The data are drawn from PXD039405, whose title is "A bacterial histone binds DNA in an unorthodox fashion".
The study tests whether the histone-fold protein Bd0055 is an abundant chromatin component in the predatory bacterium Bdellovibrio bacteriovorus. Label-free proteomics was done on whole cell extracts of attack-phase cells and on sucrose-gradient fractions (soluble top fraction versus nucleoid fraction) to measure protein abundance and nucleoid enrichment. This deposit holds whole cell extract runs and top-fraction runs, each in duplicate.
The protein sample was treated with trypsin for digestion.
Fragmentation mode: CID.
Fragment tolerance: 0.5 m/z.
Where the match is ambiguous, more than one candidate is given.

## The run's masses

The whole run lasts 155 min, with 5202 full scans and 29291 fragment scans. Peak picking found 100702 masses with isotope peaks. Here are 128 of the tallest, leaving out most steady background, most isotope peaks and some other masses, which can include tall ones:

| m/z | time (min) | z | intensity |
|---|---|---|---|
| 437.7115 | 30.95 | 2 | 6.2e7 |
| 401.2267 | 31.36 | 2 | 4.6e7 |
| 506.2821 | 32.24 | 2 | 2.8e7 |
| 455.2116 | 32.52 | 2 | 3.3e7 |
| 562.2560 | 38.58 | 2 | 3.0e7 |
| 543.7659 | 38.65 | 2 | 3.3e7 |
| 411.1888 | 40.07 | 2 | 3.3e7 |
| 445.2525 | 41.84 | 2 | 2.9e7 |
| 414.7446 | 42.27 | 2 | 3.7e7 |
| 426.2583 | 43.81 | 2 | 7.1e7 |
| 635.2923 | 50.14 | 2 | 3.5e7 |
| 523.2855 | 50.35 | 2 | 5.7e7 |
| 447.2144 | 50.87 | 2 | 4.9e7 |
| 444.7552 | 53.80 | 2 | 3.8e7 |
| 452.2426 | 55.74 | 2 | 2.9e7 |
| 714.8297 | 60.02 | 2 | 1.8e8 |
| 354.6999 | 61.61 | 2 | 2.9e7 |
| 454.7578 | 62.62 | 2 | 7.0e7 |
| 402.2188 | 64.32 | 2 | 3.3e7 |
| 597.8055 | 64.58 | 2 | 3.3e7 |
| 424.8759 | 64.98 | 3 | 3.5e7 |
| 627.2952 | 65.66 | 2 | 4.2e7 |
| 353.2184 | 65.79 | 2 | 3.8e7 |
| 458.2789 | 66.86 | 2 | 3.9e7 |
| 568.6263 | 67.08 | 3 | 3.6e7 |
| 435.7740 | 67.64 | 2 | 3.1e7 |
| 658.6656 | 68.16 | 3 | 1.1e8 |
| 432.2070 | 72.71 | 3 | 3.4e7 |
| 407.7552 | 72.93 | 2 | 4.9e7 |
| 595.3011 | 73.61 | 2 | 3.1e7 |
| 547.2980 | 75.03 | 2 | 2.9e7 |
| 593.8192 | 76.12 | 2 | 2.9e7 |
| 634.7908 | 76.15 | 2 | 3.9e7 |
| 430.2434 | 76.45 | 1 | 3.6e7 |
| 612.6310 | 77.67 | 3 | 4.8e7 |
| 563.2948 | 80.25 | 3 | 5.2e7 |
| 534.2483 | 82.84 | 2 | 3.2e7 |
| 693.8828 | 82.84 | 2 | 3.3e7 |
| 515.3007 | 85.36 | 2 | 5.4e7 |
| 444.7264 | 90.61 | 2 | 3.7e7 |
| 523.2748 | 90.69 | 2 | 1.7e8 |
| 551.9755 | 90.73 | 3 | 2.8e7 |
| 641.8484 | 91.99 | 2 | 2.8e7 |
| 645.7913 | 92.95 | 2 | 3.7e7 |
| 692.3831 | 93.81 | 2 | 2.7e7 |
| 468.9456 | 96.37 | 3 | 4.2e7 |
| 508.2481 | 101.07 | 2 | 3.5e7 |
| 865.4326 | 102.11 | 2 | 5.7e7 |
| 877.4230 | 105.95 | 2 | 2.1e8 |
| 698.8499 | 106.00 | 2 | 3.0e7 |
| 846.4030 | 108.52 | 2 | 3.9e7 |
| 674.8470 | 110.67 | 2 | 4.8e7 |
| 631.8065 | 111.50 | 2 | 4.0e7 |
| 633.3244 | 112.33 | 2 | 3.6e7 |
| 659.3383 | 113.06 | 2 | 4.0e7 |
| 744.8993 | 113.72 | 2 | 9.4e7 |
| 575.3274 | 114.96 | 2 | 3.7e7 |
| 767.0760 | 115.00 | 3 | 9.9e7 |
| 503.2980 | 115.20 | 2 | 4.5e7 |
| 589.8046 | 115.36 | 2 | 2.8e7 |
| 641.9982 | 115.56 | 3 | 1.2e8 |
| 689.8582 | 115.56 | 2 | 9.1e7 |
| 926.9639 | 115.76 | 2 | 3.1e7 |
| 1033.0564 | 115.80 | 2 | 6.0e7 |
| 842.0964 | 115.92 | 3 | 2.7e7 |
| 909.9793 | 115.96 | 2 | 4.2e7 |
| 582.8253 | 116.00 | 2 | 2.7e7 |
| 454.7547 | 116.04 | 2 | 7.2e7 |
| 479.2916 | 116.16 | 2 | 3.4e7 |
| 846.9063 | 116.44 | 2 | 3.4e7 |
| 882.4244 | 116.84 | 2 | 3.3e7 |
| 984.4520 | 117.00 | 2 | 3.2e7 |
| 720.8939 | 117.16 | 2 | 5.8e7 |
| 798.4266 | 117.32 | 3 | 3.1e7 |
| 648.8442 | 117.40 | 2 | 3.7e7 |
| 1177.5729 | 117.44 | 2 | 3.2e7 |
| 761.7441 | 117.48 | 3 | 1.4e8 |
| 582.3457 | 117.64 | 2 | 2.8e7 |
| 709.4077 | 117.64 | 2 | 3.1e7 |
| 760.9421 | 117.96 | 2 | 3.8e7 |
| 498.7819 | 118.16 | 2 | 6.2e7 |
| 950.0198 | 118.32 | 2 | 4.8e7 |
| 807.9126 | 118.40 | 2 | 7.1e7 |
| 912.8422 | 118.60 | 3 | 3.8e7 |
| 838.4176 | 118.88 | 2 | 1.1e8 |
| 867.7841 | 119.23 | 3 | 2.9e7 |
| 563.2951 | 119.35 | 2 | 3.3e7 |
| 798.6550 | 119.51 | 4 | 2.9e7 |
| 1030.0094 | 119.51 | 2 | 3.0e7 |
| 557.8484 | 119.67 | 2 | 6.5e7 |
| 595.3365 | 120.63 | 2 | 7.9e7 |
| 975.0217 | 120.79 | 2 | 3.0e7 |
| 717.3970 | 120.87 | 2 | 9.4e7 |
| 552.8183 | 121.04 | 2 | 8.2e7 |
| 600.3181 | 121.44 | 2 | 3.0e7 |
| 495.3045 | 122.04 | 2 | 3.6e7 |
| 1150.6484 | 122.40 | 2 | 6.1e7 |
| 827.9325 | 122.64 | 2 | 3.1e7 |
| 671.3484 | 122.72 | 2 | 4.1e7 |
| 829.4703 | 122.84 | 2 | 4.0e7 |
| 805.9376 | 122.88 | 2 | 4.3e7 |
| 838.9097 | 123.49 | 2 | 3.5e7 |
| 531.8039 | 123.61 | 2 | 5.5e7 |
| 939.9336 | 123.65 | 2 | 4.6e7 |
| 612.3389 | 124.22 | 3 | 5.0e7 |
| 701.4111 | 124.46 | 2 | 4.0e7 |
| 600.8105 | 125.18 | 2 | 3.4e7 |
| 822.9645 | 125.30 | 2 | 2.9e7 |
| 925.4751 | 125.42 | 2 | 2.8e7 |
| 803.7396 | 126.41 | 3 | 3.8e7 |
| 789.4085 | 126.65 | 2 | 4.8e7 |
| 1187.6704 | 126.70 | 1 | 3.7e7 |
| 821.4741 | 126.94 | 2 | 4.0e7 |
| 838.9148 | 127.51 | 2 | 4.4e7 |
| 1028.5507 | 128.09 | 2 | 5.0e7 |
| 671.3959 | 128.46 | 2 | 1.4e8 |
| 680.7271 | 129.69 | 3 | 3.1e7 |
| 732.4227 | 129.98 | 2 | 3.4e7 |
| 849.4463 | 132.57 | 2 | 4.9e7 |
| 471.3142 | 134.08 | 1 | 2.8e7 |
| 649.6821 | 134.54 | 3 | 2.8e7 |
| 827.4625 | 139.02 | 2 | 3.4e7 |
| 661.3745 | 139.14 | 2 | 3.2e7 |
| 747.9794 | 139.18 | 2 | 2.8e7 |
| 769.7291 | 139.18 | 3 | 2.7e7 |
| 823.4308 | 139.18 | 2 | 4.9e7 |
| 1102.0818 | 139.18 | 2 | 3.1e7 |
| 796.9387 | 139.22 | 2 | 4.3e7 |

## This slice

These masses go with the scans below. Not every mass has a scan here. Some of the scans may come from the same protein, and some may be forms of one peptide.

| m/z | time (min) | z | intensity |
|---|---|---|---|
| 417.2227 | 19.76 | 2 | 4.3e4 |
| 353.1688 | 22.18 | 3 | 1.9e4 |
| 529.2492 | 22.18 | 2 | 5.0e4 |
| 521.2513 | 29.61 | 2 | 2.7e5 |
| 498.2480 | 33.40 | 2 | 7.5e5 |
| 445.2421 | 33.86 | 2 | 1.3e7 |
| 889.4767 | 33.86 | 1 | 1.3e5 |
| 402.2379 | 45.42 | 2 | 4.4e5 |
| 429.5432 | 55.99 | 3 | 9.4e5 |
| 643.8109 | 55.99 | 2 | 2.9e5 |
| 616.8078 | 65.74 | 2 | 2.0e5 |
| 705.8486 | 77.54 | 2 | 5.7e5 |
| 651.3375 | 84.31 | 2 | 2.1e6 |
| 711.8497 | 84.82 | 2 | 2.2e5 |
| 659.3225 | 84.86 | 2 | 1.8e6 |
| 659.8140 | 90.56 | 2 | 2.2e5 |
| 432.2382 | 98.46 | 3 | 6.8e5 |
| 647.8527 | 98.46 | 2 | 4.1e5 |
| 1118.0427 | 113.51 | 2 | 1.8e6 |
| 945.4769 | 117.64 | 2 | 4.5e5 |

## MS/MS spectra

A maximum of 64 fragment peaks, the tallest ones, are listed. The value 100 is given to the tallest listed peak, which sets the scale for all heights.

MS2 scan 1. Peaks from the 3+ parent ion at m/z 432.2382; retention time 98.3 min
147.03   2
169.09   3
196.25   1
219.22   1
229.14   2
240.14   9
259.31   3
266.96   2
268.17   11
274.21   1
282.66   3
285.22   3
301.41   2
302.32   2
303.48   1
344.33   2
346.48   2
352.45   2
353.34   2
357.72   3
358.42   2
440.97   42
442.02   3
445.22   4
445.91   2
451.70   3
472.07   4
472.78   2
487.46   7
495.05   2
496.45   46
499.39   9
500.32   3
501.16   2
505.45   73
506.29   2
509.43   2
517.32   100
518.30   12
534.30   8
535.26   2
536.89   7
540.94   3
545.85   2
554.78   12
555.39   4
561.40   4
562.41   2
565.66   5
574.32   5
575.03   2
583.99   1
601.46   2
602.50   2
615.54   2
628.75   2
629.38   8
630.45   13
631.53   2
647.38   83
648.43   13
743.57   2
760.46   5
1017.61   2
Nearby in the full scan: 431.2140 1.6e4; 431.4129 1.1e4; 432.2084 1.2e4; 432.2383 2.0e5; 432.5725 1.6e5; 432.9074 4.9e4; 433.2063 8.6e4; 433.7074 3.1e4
Possible identities: {"EGVEHLLEQIK": "99%"}
From: Probable short-chain dehydrogenase (Bd3130, Q6MIM4)
Peaks accounted for: y4 (517.32); b6-18 (647.38); y8(2+) (505.45); y8-18(2+) (496.45); y7(2+) (440.97); y5 (630.45); b6-18 13C (648.43); y9(2+) (554.78); y4-18 (499.39); b5-18 (534.30); b7-18 (760.46); b2-18 (169.09); y4(2+) (259.31); b5-18 13C (535.26); y5 13C (631.53)

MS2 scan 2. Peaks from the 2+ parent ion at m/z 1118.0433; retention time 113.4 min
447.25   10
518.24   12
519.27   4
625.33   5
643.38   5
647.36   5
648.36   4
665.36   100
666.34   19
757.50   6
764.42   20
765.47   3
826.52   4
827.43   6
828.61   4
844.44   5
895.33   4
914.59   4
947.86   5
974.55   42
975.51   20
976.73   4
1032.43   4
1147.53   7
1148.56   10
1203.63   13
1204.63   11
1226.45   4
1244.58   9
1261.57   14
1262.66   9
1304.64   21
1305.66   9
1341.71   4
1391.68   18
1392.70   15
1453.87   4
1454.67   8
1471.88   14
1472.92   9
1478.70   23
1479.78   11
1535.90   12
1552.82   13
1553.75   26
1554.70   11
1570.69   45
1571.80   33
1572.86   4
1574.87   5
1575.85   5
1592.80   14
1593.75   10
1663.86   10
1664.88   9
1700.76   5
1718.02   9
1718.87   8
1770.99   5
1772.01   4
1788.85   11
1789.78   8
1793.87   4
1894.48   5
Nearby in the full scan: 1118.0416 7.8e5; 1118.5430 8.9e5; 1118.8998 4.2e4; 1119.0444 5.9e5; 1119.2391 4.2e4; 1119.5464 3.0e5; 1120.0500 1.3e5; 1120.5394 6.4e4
Possible identities: {"VLETEANSSTDNPLVFADANK": "99%"}
From: Histidine ammonia-lyase (hutH, Q6MJM1)
Peaks accounted for: y6 (665.36); b15 (1570.69); y9 (974.55); b15 13C (1571.80); b15-17 (1553.75); y14 (1478.70); y12 (1304.64); y7 (764.42); y9 13C (975.51); y6 13C (666.34); y13 (1391.68); y13 13C (1392.70); y15 (1592.80); b12 (1261.57); b15-18 (1552.82); y11 (1203.63); y5 (518.24); y14 13C (1479.78); b17 (1788.85); y11 13C (1204.63); b15-17 13C (1554.70); y4 (447.25); y15 13C (1593.75); y16 (1663.86); y12 13C (1305.66); b12 13C (1262.66); b12-17 (1244.58); y16 13C (1664.88); b14-17 (1454.67); b17 13C (1789.78); b11 (1147.53); b7 (757.50); b8-17 (827.43); y15-17 (1575.85); b6-18 (625.33); b6 (643.38); b17-18 (1770.99); b8 (844.44); y15-18 (1574.87); y6-18 (647.36); b16-17 (1700.76); b8-18 (826.52); y5 13C (519.27); b13-17 (1341.71); b8-17 13C (828.61); b10 (1032.43); y7 13C (765.47)

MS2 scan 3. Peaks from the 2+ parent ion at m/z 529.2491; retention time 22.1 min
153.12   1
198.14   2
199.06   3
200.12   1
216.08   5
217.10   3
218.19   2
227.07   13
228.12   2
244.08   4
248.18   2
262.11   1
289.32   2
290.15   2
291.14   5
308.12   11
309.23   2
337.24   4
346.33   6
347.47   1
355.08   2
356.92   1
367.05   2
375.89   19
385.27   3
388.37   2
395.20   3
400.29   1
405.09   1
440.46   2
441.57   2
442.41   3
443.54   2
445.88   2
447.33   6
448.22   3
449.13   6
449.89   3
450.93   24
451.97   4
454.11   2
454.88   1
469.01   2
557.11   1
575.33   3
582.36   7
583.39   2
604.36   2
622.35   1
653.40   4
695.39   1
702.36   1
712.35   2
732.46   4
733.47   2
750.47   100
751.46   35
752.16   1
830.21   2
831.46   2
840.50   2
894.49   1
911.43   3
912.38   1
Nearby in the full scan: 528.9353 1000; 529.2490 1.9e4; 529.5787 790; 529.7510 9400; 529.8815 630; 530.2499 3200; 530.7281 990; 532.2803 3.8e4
Possible identities: {"C(cam)M(ox)PAVHGAAK": "99%"}
From: Histidine ammonia-lyase (hutH, Q6MJM1)
Peaks accounted for: y8 (750.47); y8 13C (751.46); y8(2+) (375.89); b2 (308.12); y6 (582.36); y4 (346.33); y8-18 (732.46); y7 (653.40); b9 (911.43); b5 (575.33); y6 13C (583.39); b9 13C (912.38)

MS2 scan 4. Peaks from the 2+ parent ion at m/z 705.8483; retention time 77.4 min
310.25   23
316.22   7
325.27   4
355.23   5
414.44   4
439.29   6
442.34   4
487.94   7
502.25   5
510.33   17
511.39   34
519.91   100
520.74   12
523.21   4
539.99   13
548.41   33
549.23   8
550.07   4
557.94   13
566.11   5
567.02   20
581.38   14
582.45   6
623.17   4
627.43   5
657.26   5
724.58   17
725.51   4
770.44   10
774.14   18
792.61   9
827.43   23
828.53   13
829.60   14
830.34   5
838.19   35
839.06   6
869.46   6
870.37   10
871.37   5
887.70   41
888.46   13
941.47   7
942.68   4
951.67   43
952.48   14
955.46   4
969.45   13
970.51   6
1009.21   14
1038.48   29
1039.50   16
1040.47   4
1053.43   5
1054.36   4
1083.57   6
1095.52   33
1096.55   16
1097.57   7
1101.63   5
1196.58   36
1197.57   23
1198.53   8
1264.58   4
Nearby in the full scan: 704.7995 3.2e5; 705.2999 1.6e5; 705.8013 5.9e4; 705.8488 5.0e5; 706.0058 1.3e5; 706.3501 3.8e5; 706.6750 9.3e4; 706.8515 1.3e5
Possible identities: {"TITGPNGLM(ox)AEYK": "99%"}
From: Similar to cell wall-associated protein wapA (Bd0109, Q6MRH5)
Peaks accounted for: y9(2+) (519.91); y11 (1196.58); y10(2+) (548.41); y10 (1095.52); y9 (1038.48); y11 13C (1197.57); y2 (310.25); y7 (827.43); y4 (510.33); y9 13C (1039.50); y10 13C (1096.55); y7 13C (828.53); y6 (770.44); y8 (941.47); b3 (316.22); y3 (439.29); b11-18 (1083.57); b11 (1101.63); b4-18 (355.23); y5 (657.26); a5 (442.34); b12 (1264.58); y7(2+) (414.44); b10-17 (955.46)

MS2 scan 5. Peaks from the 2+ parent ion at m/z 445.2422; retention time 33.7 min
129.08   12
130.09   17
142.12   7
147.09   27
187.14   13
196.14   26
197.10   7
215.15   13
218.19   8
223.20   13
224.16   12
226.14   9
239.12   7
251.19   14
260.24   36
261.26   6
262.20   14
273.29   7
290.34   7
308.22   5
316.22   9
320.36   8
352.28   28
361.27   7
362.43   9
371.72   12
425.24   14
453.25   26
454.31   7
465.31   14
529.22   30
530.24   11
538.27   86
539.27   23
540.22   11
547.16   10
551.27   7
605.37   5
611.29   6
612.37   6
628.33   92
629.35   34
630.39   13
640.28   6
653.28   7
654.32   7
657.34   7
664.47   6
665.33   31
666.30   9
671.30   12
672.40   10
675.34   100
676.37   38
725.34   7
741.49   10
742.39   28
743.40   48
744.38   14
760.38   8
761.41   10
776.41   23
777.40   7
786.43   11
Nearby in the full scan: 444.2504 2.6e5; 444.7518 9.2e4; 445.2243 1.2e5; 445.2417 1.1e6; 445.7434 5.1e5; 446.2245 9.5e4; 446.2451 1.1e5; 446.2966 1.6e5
Possible identities: {"LTHIYDK": "99%"}
From: Similar to cell wall-associated protein wapA (Bd0109, Q6MRH5)
Peaks accounted for: y5 (675.34); b5 (628.33); y4 (538.27); b6 (743.40); y5 13C (676.37); b5 13C (629.35); b3 (352.28); y1 (147.09); y4 13C (539.27); y6 (776.41); y1-17 (130.09); b4 (465.31); y3 (425.24); b6 13C (744.38); y2 (262.20); b2 (215.15); a2 (187.14); y1-18 (129.08); b6-18 (725.34); y5-18 (657.34); y6 13C (777.40); b5-17 (611.29)

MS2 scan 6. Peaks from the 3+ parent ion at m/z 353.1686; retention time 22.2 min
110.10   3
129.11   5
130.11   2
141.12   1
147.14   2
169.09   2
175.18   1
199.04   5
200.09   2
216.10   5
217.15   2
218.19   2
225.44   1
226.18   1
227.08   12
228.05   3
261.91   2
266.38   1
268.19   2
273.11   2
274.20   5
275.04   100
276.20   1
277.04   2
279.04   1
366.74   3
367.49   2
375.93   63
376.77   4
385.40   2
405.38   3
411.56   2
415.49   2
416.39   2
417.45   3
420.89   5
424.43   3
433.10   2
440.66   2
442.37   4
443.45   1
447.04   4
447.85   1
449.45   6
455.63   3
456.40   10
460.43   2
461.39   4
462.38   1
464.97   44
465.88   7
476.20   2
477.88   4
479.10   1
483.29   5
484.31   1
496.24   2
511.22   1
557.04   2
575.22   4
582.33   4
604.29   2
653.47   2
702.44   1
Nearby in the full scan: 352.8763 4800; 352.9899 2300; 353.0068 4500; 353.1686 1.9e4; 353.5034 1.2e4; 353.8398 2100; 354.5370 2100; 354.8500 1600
Same neutral mass as scan 3, at another charge and at about the same time. Shared peaks include that scan's b5, y6 and y8(2+).
Possible identities: {"C(cam)M(ox)PAVHGAAK": "99%"}
From: Histidine ammonia-lyase (hutH, Q6MJM1)
Peaks accounted for: y8(2+) (375.93); b9(2+) (456.40); y9(2+) (449.45); b8(2+) (420.89); y1-18 (129.11); y5 (483.29); b5 (575.22); y6 (582.33); immonium H (110.10); y1 (147.14); y2 (218.19); b4 (476.20); b7(2+) (385.40); y5 13C (484.31)

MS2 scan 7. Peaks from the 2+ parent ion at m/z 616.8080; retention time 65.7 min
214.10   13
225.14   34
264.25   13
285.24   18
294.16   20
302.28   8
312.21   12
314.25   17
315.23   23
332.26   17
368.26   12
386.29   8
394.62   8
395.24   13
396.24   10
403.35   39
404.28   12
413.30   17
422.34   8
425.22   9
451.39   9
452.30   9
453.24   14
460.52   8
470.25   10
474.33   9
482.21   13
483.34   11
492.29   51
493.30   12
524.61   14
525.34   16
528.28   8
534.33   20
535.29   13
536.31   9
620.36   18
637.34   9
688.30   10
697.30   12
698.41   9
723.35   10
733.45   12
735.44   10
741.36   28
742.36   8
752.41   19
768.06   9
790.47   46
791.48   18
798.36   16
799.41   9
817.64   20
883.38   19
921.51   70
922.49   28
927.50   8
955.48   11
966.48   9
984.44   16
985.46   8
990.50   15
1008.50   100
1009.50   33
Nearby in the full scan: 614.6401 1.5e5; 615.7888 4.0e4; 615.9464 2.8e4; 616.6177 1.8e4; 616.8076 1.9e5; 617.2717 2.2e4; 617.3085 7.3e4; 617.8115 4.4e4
Possible identities: {"SHSMGIGAPFTK": "99%"}
From: Histidine ammonia-lyase (hutH, Q6MJM1)
Peaks accounted for: y10 (1008.50); y9 (921.51); y4 (492.29); y8 (790.47); b2 (225.14); y10 13C (1009.50); b8 (741.36); y9 13C (922.49); b3-18 (294.16); y8 13C (791.48); y6 (620.36); y10-18 (990.50); y3 (395.24); b5-18 (482.21); y7 (733.45); y4 13C (493.30); b3 (312.21); b8-18 (723.35); y4-18 (474.33); b4-18 (425.22); b8 13C (742.36)

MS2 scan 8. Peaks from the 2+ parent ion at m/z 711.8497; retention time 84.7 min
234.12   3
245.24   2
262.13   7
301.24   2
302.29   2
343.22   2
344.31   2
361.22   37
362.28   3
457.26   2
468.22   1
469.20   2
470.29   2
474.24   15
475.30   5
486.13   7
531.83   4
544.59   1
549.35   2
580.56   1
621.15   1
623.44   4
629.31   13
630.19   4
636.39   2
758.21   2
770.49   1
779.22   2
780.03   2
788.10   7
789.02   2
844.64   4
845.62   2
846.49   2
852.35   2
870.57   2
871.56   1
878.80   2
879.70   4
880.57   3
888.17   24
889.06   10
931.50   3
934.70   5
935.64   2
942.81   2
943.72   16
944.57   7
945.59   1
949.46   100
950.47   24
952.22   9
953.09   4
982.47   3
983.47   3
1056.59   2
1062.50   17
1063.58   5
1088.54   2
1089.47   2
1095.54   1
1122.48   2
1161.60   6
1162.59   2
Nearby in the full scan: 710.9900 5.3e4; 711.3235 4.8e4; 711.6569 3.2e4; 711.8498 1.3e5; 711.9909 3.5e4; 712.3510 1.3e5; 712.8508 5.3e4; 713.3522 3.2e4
Possible identities: {"NFVIPSESM(ox)TPGK": "99%"}
From: Probable short-chain dehydrogenase (Bd3130, Q6MIM4)
Peaks accounted for: y9 (949.46); b3 (361.22); y9 13C (950.47); y10 (1062.50); b4 (474.24); b2 (262.13); y11 (1161.60); y10 13C (1063.58); y10(2+) (531.83); b3 13C (362.28); y9-18 (931.50); a2 (234.12); y6 (636.39); b3-18 (343.22); b10 (1122.48); y8 (852.35); y11 13C (1162.59); b4-17 (457.26); y3 (301.24)

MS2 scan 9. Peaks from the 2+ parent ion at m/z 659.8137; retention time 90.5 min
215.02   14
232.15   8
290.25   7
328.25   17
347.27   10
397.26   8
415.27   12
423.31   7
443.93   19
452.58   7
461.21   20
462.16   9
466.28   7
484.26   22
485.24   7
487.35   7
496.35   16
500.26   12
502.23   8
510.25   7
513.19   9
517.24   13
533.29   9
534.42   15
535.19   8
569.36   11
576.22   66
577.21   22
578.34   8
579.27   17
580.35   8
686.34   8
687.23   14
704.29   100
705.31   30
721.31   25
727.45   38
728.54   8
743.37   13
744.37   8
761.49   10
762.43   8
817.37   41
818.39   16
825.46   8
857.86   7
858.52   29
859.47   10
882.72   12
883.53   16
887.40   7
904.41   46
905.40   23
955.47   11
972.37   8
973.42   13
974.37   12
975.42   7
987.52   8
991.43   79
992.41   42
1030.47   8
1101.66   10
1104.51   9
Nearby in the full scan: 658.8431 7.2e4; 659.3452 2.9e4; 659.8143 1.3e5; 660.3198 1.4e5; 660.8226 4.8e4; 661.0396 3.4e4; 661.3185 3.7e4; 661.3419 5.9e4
Possible identities: {"DVISSLQDNN(deam)GR": "90%", "DVISSLQDN(deam)NGR": "5%"}
The site of the modification is ambiguous.
From: Similar to cell wall-associated protein wapA (Bd0109, Q6MRH5)
Peaks accounted for, taking the likeliest candidate: y6 (704.29); y9 (991.43); y5 (576.22); y8 (904.41); y9 13C (992.41); y7 (817.37); y6 13C (705.31); b8 (858.52); y8 13C (905.40); y5 13C (577.21); b5-18 (484.26); y4 (461.21); b3 (328.25); y7 13C (818.39); y9(2+) (496.35); y6-17 (687.23); b2 (215.02); b7 (743.37); y9-18 (973.42); b4 (415.27); b9-17 (955.47); y3 (347.27); b8 13C (859.47); y10 (1104.51); b4-18 (397.26); y2 (232.15); b7 13C (744.37); y6-18 (686.34); b5 (502.23); b9 (972.37); y9-18(2+) (487.35); y8(2+) (452.58); y8-17 (887.40)

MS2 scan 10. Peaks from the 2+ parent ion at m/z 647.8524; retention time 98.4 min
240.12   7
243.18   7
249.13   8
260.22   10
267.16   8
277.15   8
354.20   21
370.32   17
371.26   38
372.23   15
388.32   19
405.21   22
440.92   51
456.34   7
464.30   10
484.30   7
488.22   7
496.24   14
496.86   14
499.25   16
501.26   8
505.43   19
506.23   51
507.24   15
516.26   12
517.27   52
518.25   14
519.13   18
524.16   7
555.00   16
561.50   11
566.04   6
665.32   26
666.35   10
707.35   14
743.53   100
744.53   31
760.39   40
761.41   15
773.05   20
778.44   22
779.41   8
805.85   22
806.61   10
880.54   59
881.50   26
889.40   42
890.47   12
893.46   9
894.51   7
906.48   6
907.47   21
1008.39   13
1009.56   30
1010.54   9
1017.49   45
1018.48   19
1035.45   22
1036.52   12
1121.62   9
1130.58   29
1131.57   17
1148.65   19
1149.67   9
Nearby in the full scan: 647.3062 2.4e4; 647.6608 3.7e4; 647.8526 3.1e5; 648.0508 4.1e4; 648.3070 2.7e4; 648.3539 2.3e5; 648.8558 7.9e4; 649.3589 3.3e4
Same neutral mass as scan 1, in a different charge state and at about the same time. Shared peaks include that scan's y4, y7(2+), y8(2+) and y9(2+).
Possible identities: {"EGVEHLLEQIK": "99%"}
From: Probable short-chain dehydrogenase (Bd3130, Q6MIM4)
Peaks accounted for: y6 (743.53); y7 (880.54); y4 (517.27); y7(2+) (440.92); b9-18 (1017.49); b8-18 (889.40); b7-18 (760.39); y3-17 (371.26); y6 13C (744.53); y8 (1009.56); b10-18 (1130.58); y7 13C (881.50); b6 (665.32); b9 (1035.45); b7 (778.44); b8 (907.47); y3 (388.32); y8(2+) (505.43); b10 (1148.65); y3-18 (370.32); y4-18 (499.25); y9(2+) (555.00); b7-18 13C (761.41); y4 13C (518.25); b8-18 13C (890.47); b9 13C (1036.52); y2 (260.22); b6 13C (666.35); b10 13C (1149.67); y8 13C (1010.54); b7 13C (779.41); a5 (524.16); y2-17 (243.18)

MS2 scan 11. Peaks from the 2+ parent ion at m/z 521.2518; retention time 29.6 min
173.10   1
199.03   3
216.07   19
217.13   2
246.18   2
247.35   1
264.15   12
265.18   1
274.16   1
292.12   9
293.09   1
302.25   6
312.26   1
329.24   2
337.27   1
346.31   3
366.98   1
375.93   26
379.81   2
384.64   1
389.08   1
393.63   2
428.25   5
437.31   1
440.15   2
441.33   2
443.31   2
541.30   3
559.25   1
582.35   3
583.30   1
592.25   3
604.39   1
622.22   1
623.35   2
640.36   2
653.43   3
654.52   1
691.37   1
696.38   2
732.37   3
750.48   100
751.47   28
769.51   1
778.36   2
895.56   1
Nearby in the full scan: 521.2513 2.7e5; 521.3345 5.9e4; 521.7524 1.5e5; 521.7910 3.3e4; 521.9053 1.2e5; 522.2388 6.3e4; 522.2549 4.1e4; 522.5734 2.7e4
Relative to scan 3, this peptide measures about 15.99 Da lighter. Recurring here: that scan's y4, y6, y7, y8 and y8(2+). Moved by the same mass: that scan's b2 to 292.12.
Possible identities: {"C(cam)MPAVHGAAK": "99%"}
From: Histidine ammonia-lyase (hutH, Q6MJM1)
Peaks accounted for: y8 (750.48); y8 13C (751.47); y8(2+) (375.93); a2 (264.15); b2 (292.12); y6 (582.35); y8-18 (732.37); b5-18 (541.30); y7 (653.43); y4 (346.31); y4-17 (329.24); y9(2+) (441.33); y6 13C (583.30); y7 13C (654.52)

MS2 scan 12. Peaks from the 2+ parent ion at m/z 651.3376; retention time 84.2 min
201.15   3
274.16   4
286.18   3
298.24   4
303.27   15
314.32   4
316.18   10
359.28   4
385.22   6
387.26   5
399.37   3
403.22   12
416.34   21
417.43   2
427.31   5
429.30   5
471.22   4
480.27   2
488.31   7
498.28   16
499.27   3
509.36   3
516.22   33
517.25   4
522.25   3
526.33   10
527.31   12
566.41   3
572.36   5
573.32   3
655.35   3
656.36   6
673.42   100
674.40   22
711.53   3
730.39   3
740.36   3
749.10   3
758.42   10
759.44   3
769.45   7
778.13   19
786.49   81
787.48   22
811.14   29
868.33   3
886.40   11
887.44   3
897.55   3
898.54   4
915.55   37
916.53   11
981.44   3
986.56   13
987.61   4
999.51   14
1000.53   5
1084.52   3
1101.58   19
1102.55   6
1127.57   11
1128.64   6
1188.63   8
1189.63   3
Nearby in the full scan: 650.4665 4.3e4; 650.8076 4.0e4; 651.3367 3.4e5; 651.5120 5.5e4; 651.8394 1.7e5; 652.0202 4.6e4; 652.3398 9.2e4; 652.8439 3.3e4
Possible identities: {"ISDAEIEQLQR": "99%"}
From: Histidine ammonia-lyase (hutH, Q6MJM1)
Peaks accounted for: y5 (673.42); y6 (786.49); y7 (915.55); b5 (516.22); y6 13C (787.48); y5 13C (674.40); y3 (416.34); y9 (1101.58); b5-18 (498.28); y2 (303.27); b9 (999.51); y8 (986.56); y4-17 (527.31); b8 (886.40); y7 13C (916.53); b10 (1127.57); b3 (316.18); y4-18 (526.33); b7 (758.42); y10 (1188.63); y6-17 (769.45); a5 (488.31); y9 13C (1102.55); b10 13C (1128.64); y5-17 (656.36); b9 13C (1000.53); b4 (387.26); b3-18 (298.24); b5 13C (517.25); y8 13C (987.61); y7-17 (898.54); a4 (359.28); y7-18 (897.55); b5-18 13C (499.27); b7 13C (759.44); b8 13C (887.44); y3-17 (399.37); y2-17 (286.18); y5-18 (655.35); b7-18 (740.36); a7 (730.39); y10 13C (1189.63); y9-17 (1084.52); b2 (201.15); b9-18 (981.44); y3 13C (417.43)

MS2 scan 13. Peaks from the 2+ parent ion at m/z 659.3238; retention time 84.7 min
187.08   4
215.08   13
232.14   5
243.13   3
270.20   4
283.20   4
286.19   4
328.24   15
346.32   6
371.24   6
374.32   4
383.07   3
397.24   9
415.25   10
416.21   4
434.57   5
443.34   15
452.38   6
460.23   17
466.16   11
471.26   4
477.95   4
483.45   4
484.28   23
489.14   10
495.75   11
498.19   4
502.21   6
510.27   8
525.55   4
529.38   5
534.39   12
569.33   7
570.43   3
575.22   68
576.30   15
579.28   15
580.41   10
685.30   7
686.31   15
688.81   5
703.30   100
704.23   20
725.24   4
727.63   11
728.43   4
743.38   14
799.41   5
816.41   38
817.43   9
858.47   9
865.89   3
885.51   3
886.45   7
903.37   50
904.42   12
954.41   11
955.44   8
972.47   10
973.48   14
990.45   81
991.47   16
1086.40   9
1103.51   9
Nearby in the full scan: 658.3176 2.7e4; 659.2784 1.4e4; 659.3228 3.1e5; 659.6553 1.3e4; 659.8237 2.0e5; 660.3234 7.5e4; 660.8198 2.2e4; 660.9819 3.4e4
Compared with scan 9, this peptide measures about 0.98 Da lighter. Shared peaks include scan 9's b3, b4, b5, b7, b8, b9, y2 and y8(2+).
Possible identities: {"DVISSLQDNNGR": "99%"}
From: Similar to cell wall-associated protein wapA (Bd0109, Q6MRH5)
Peaks accounted for: y6 (703.30); y9 (990.45); y5 (575.22); y8 (903.37); y7 (816.41); b5-18 (484.28); y6 13C (704.23); y4 (460.23); y9 13C (991.47); y6-17 (686.31); b3 (328.24); y5 13C (576.30); y8-18(2+) or y4-17 (443.34); b7 (743.38); y9-17 (973.48); b2 (215.08); y8 13C (904.42); y9(2+) (495.75); b9-18 (954.41); b4 (415.25); b9 (972.47); y10 (1103.51); b8 (858.47); y7 13C (817.43); b10 (1086.40); b4-18 (397.24); y8-17 (886.45); y6-18 (685.30); y3 (346.32); y8(2+) (452.38); b5 (502.21); y7-17 (799.41); y2 (232.14); a2 (187.08); b4 13C (416.21); y8-18 (885.51)

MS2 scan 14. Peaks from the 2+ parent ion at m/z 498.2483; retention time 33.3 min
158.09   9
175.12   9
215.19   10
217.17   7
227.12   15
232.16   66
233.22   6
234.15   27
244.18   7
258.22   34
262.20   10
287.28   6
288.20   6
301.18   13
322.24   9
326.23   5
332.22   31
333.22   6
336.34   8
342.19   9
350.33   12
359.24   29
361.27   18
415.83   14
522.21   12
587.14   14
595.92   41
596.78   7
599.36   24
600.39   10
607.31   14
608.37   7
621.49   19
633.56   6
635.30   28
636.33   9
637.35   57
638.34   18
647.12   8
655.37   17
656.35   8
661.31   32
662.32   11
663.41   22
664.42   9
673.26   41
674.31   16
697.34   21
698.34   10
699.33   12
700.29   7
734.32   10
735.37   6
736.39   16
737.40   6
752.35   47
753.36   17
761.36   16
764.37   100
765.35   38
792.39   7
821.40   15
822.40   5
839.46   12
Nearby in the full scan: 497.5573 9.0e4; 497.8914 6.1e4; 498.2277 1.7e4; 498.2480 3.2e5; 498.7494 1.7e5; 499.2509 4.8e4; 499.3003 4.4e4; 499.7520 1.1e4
Possible identities: {"SRDYIEGR": "99%"}
From: Histidine ammonia-lyase (hutH, Q6MJM1)
Peaks accounted for: b6 (764.37); y2 (232.16); y5 (637.35); y6 (752.35); b6 13C (765.35); b3 (359.24); b5 (635.30); y3 (361.27); y5 13C (638.34); y6 13C (753.36); a6 (736.39); b7 (821.40); b2-17 (227.12); a5 (607.31); b4 (522.21); y6-18 (734.32); b3-17 (342.19); y1 (175.12); y1-17 (158.09); b5 13C (636.33); b2 (244.18); b7 13C (822.40)

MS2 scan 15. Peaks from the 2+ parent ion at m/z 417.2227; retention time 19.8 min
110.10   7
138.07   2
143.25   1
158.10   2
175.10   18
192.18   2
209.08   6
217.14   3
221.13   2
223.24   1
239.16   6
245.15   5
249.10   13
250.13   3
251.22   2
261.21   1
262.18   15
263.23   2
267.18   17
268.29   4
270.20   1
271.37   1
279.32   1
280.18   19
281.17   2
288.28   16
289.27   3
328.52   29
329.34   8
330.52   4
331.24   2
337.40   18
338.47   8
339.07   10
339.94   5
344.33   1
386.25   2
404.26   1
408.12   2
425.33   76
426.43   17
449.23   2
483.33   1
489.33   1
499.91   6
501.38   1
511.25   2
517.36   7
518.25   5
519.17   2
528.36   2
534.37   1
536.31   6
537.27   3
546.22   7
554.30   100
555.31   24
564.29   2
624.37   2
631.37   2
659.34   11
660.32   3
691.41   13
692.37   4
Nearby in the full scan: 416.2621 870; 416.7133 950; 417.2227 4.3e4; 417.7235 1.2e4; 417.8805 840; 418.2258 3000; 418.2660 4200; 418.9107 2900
Possible identities: {"AAHEHIR": "99%"}
From: Histidine ammonia-lyase (hutH, Q6MJM1)
Peaks accounted for: y4 (554.30); y3 (425.33); y4 13C (555.31); b3 (280.18); y1 (175.10); y5-18(2+) (337.40); y3 13C (426.43); y2 (288.28); b3-18 (262.18); y5 (691.41); b6 (659.34); immonium H (110.10); b5 (546.22); y4-18 (536.31); y5 13C (692.37); b6 13C (660.32); a6 (631.37)

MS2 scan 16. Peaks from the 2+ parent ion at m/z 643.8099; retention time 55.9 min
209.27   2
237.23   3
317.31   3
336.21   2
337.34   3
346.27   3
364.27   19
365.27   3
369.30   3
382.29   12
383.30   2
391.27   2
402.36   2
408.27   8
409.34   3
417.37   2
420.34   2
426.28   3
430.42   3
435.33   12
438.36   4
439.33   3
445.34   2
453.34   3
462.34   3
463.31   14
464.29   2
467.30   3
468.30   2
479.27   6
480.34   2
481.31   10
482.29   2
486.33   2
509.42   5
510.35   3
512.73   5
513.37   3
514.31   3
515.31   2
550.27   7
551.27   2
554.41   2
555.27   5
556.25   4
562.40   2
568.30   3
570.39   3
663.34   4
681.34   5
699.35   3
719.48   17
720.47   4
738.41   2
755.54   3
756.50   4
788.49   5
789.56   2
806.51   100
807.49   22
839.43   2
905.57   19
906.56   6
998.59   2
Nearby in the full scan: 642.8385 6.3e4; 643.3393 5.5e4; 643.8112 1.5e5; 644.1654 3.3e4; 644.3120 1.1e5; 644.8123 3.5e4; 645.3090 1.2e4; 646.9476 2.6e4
Possible identities: {"EDHVSMGTIAAR": "99%"}
From: Histidine ammonia-lyase (hutH, Q6MJM1)
Peaks accounted for: y8 (806.51); y8 13C (807.49); y9 (905.57); b3-18 (364.27); y7 (719.48); b4-18 (463.31); b3 (382.29); b4 (481.31); b5-18 (550.27); y9 13C (906.56); y8-18 (788.49); b6-18 (681.34); y7 13C (720.47); b7 (756.50); b6 (699.35); y4 (430.42); b5 (568.30); y3 (317.31); b3-18 13C (365.27); b4 13C (482.29); b8-18 (839.43); b7-18 (738.41); b3 13C (383.30)

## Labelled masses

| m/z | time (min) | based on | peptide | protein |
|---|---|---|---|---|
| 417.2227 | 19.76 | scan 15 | AAHEHIR | hutH |
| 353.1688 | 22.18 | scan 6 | C(cam)M(ox)PAVHGAAK | hutH |
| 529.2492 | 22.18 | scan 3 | C(cam)M(ox)PAVHGAAK | hutH |
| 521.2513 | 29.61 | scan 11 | C(cam)MPAVHGAAK | hutH |
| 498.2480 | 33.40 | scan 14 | SRDYIEGR | hutH |
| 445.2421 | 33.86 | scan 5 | LTHIYDK | Similar to cell wall-associated protein wapA (Q6MRH5) |
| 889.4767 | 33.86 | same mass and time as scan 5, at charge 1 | LTHIYDK | Similar to cell wall-associated protein wapA (Q6MRH5) |
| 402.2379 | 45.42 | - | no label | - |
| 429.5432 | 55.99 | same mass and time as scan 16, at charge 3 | EDHVSMGTIAAR | hutH |
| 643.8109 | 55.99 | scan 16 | EDHVSMGTIAAR | hutH |
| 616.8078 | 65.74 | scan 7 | SHSMGIGAPFTK | hutH |
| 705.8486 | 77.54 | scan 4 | TITGPNGLM(ox)AEYK | Similar to cell wall-associated protein wapA (Q6MRH5) |
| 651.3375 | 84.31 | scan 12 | ISDAEIEQLQR | hutH |
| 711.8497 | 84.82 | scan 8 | NFVIPSESM(ox)TPGK | Probable short-chain dehydrogenase (Q6MIM4) |
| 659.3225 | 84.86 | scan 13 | DVISSLQDNNGR | Similar to cell wall-associated protein wapA (Q6MRH5) |
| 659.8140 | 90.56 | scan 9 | DVISSLQDNN(deam)GR (site uncertain) | Similar to cell wall-associated protein wapA (Q6MRH5) |
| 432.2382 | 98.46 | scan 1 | EGVEHLLEQIK | Probable short-chain dehydrogenase (Q6MIM4) |
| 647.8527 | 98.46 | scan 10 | EGVEHLLEQIK | Probable short-chain dehydrogenase (Q6MIM4) |
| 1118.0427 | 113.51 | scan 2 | VLETEANSSTDNPLVFADANK | hutH |
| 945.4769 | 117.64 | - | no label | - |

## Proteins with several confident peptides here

- Scans 1, 8 and 10: 2 peptides of Probable short-chain dehydrogenase (Bd3130, Q6MIM4). These scans cover residues 66-76 and 199-211 of its 258 residues.
- Scans 2, 3, 6, 7, 11, 12, 14, 15 and 16: 7 peptides of Histidine ammonia-lyase (hutH, Q6MJM1). These scans cover residues 37-44, 66-76, 81-92, 285-294, 303-323, 415-426 and 464-470 of its 511 residues.
- Scans 4, 5, 9 and 13: 3 peptides of Similar to cell wall-associated protein wapA (Bd0109, Q6MRH5). These scans cover residues 194-200, 212-223 and 237-249 of its 550 residues.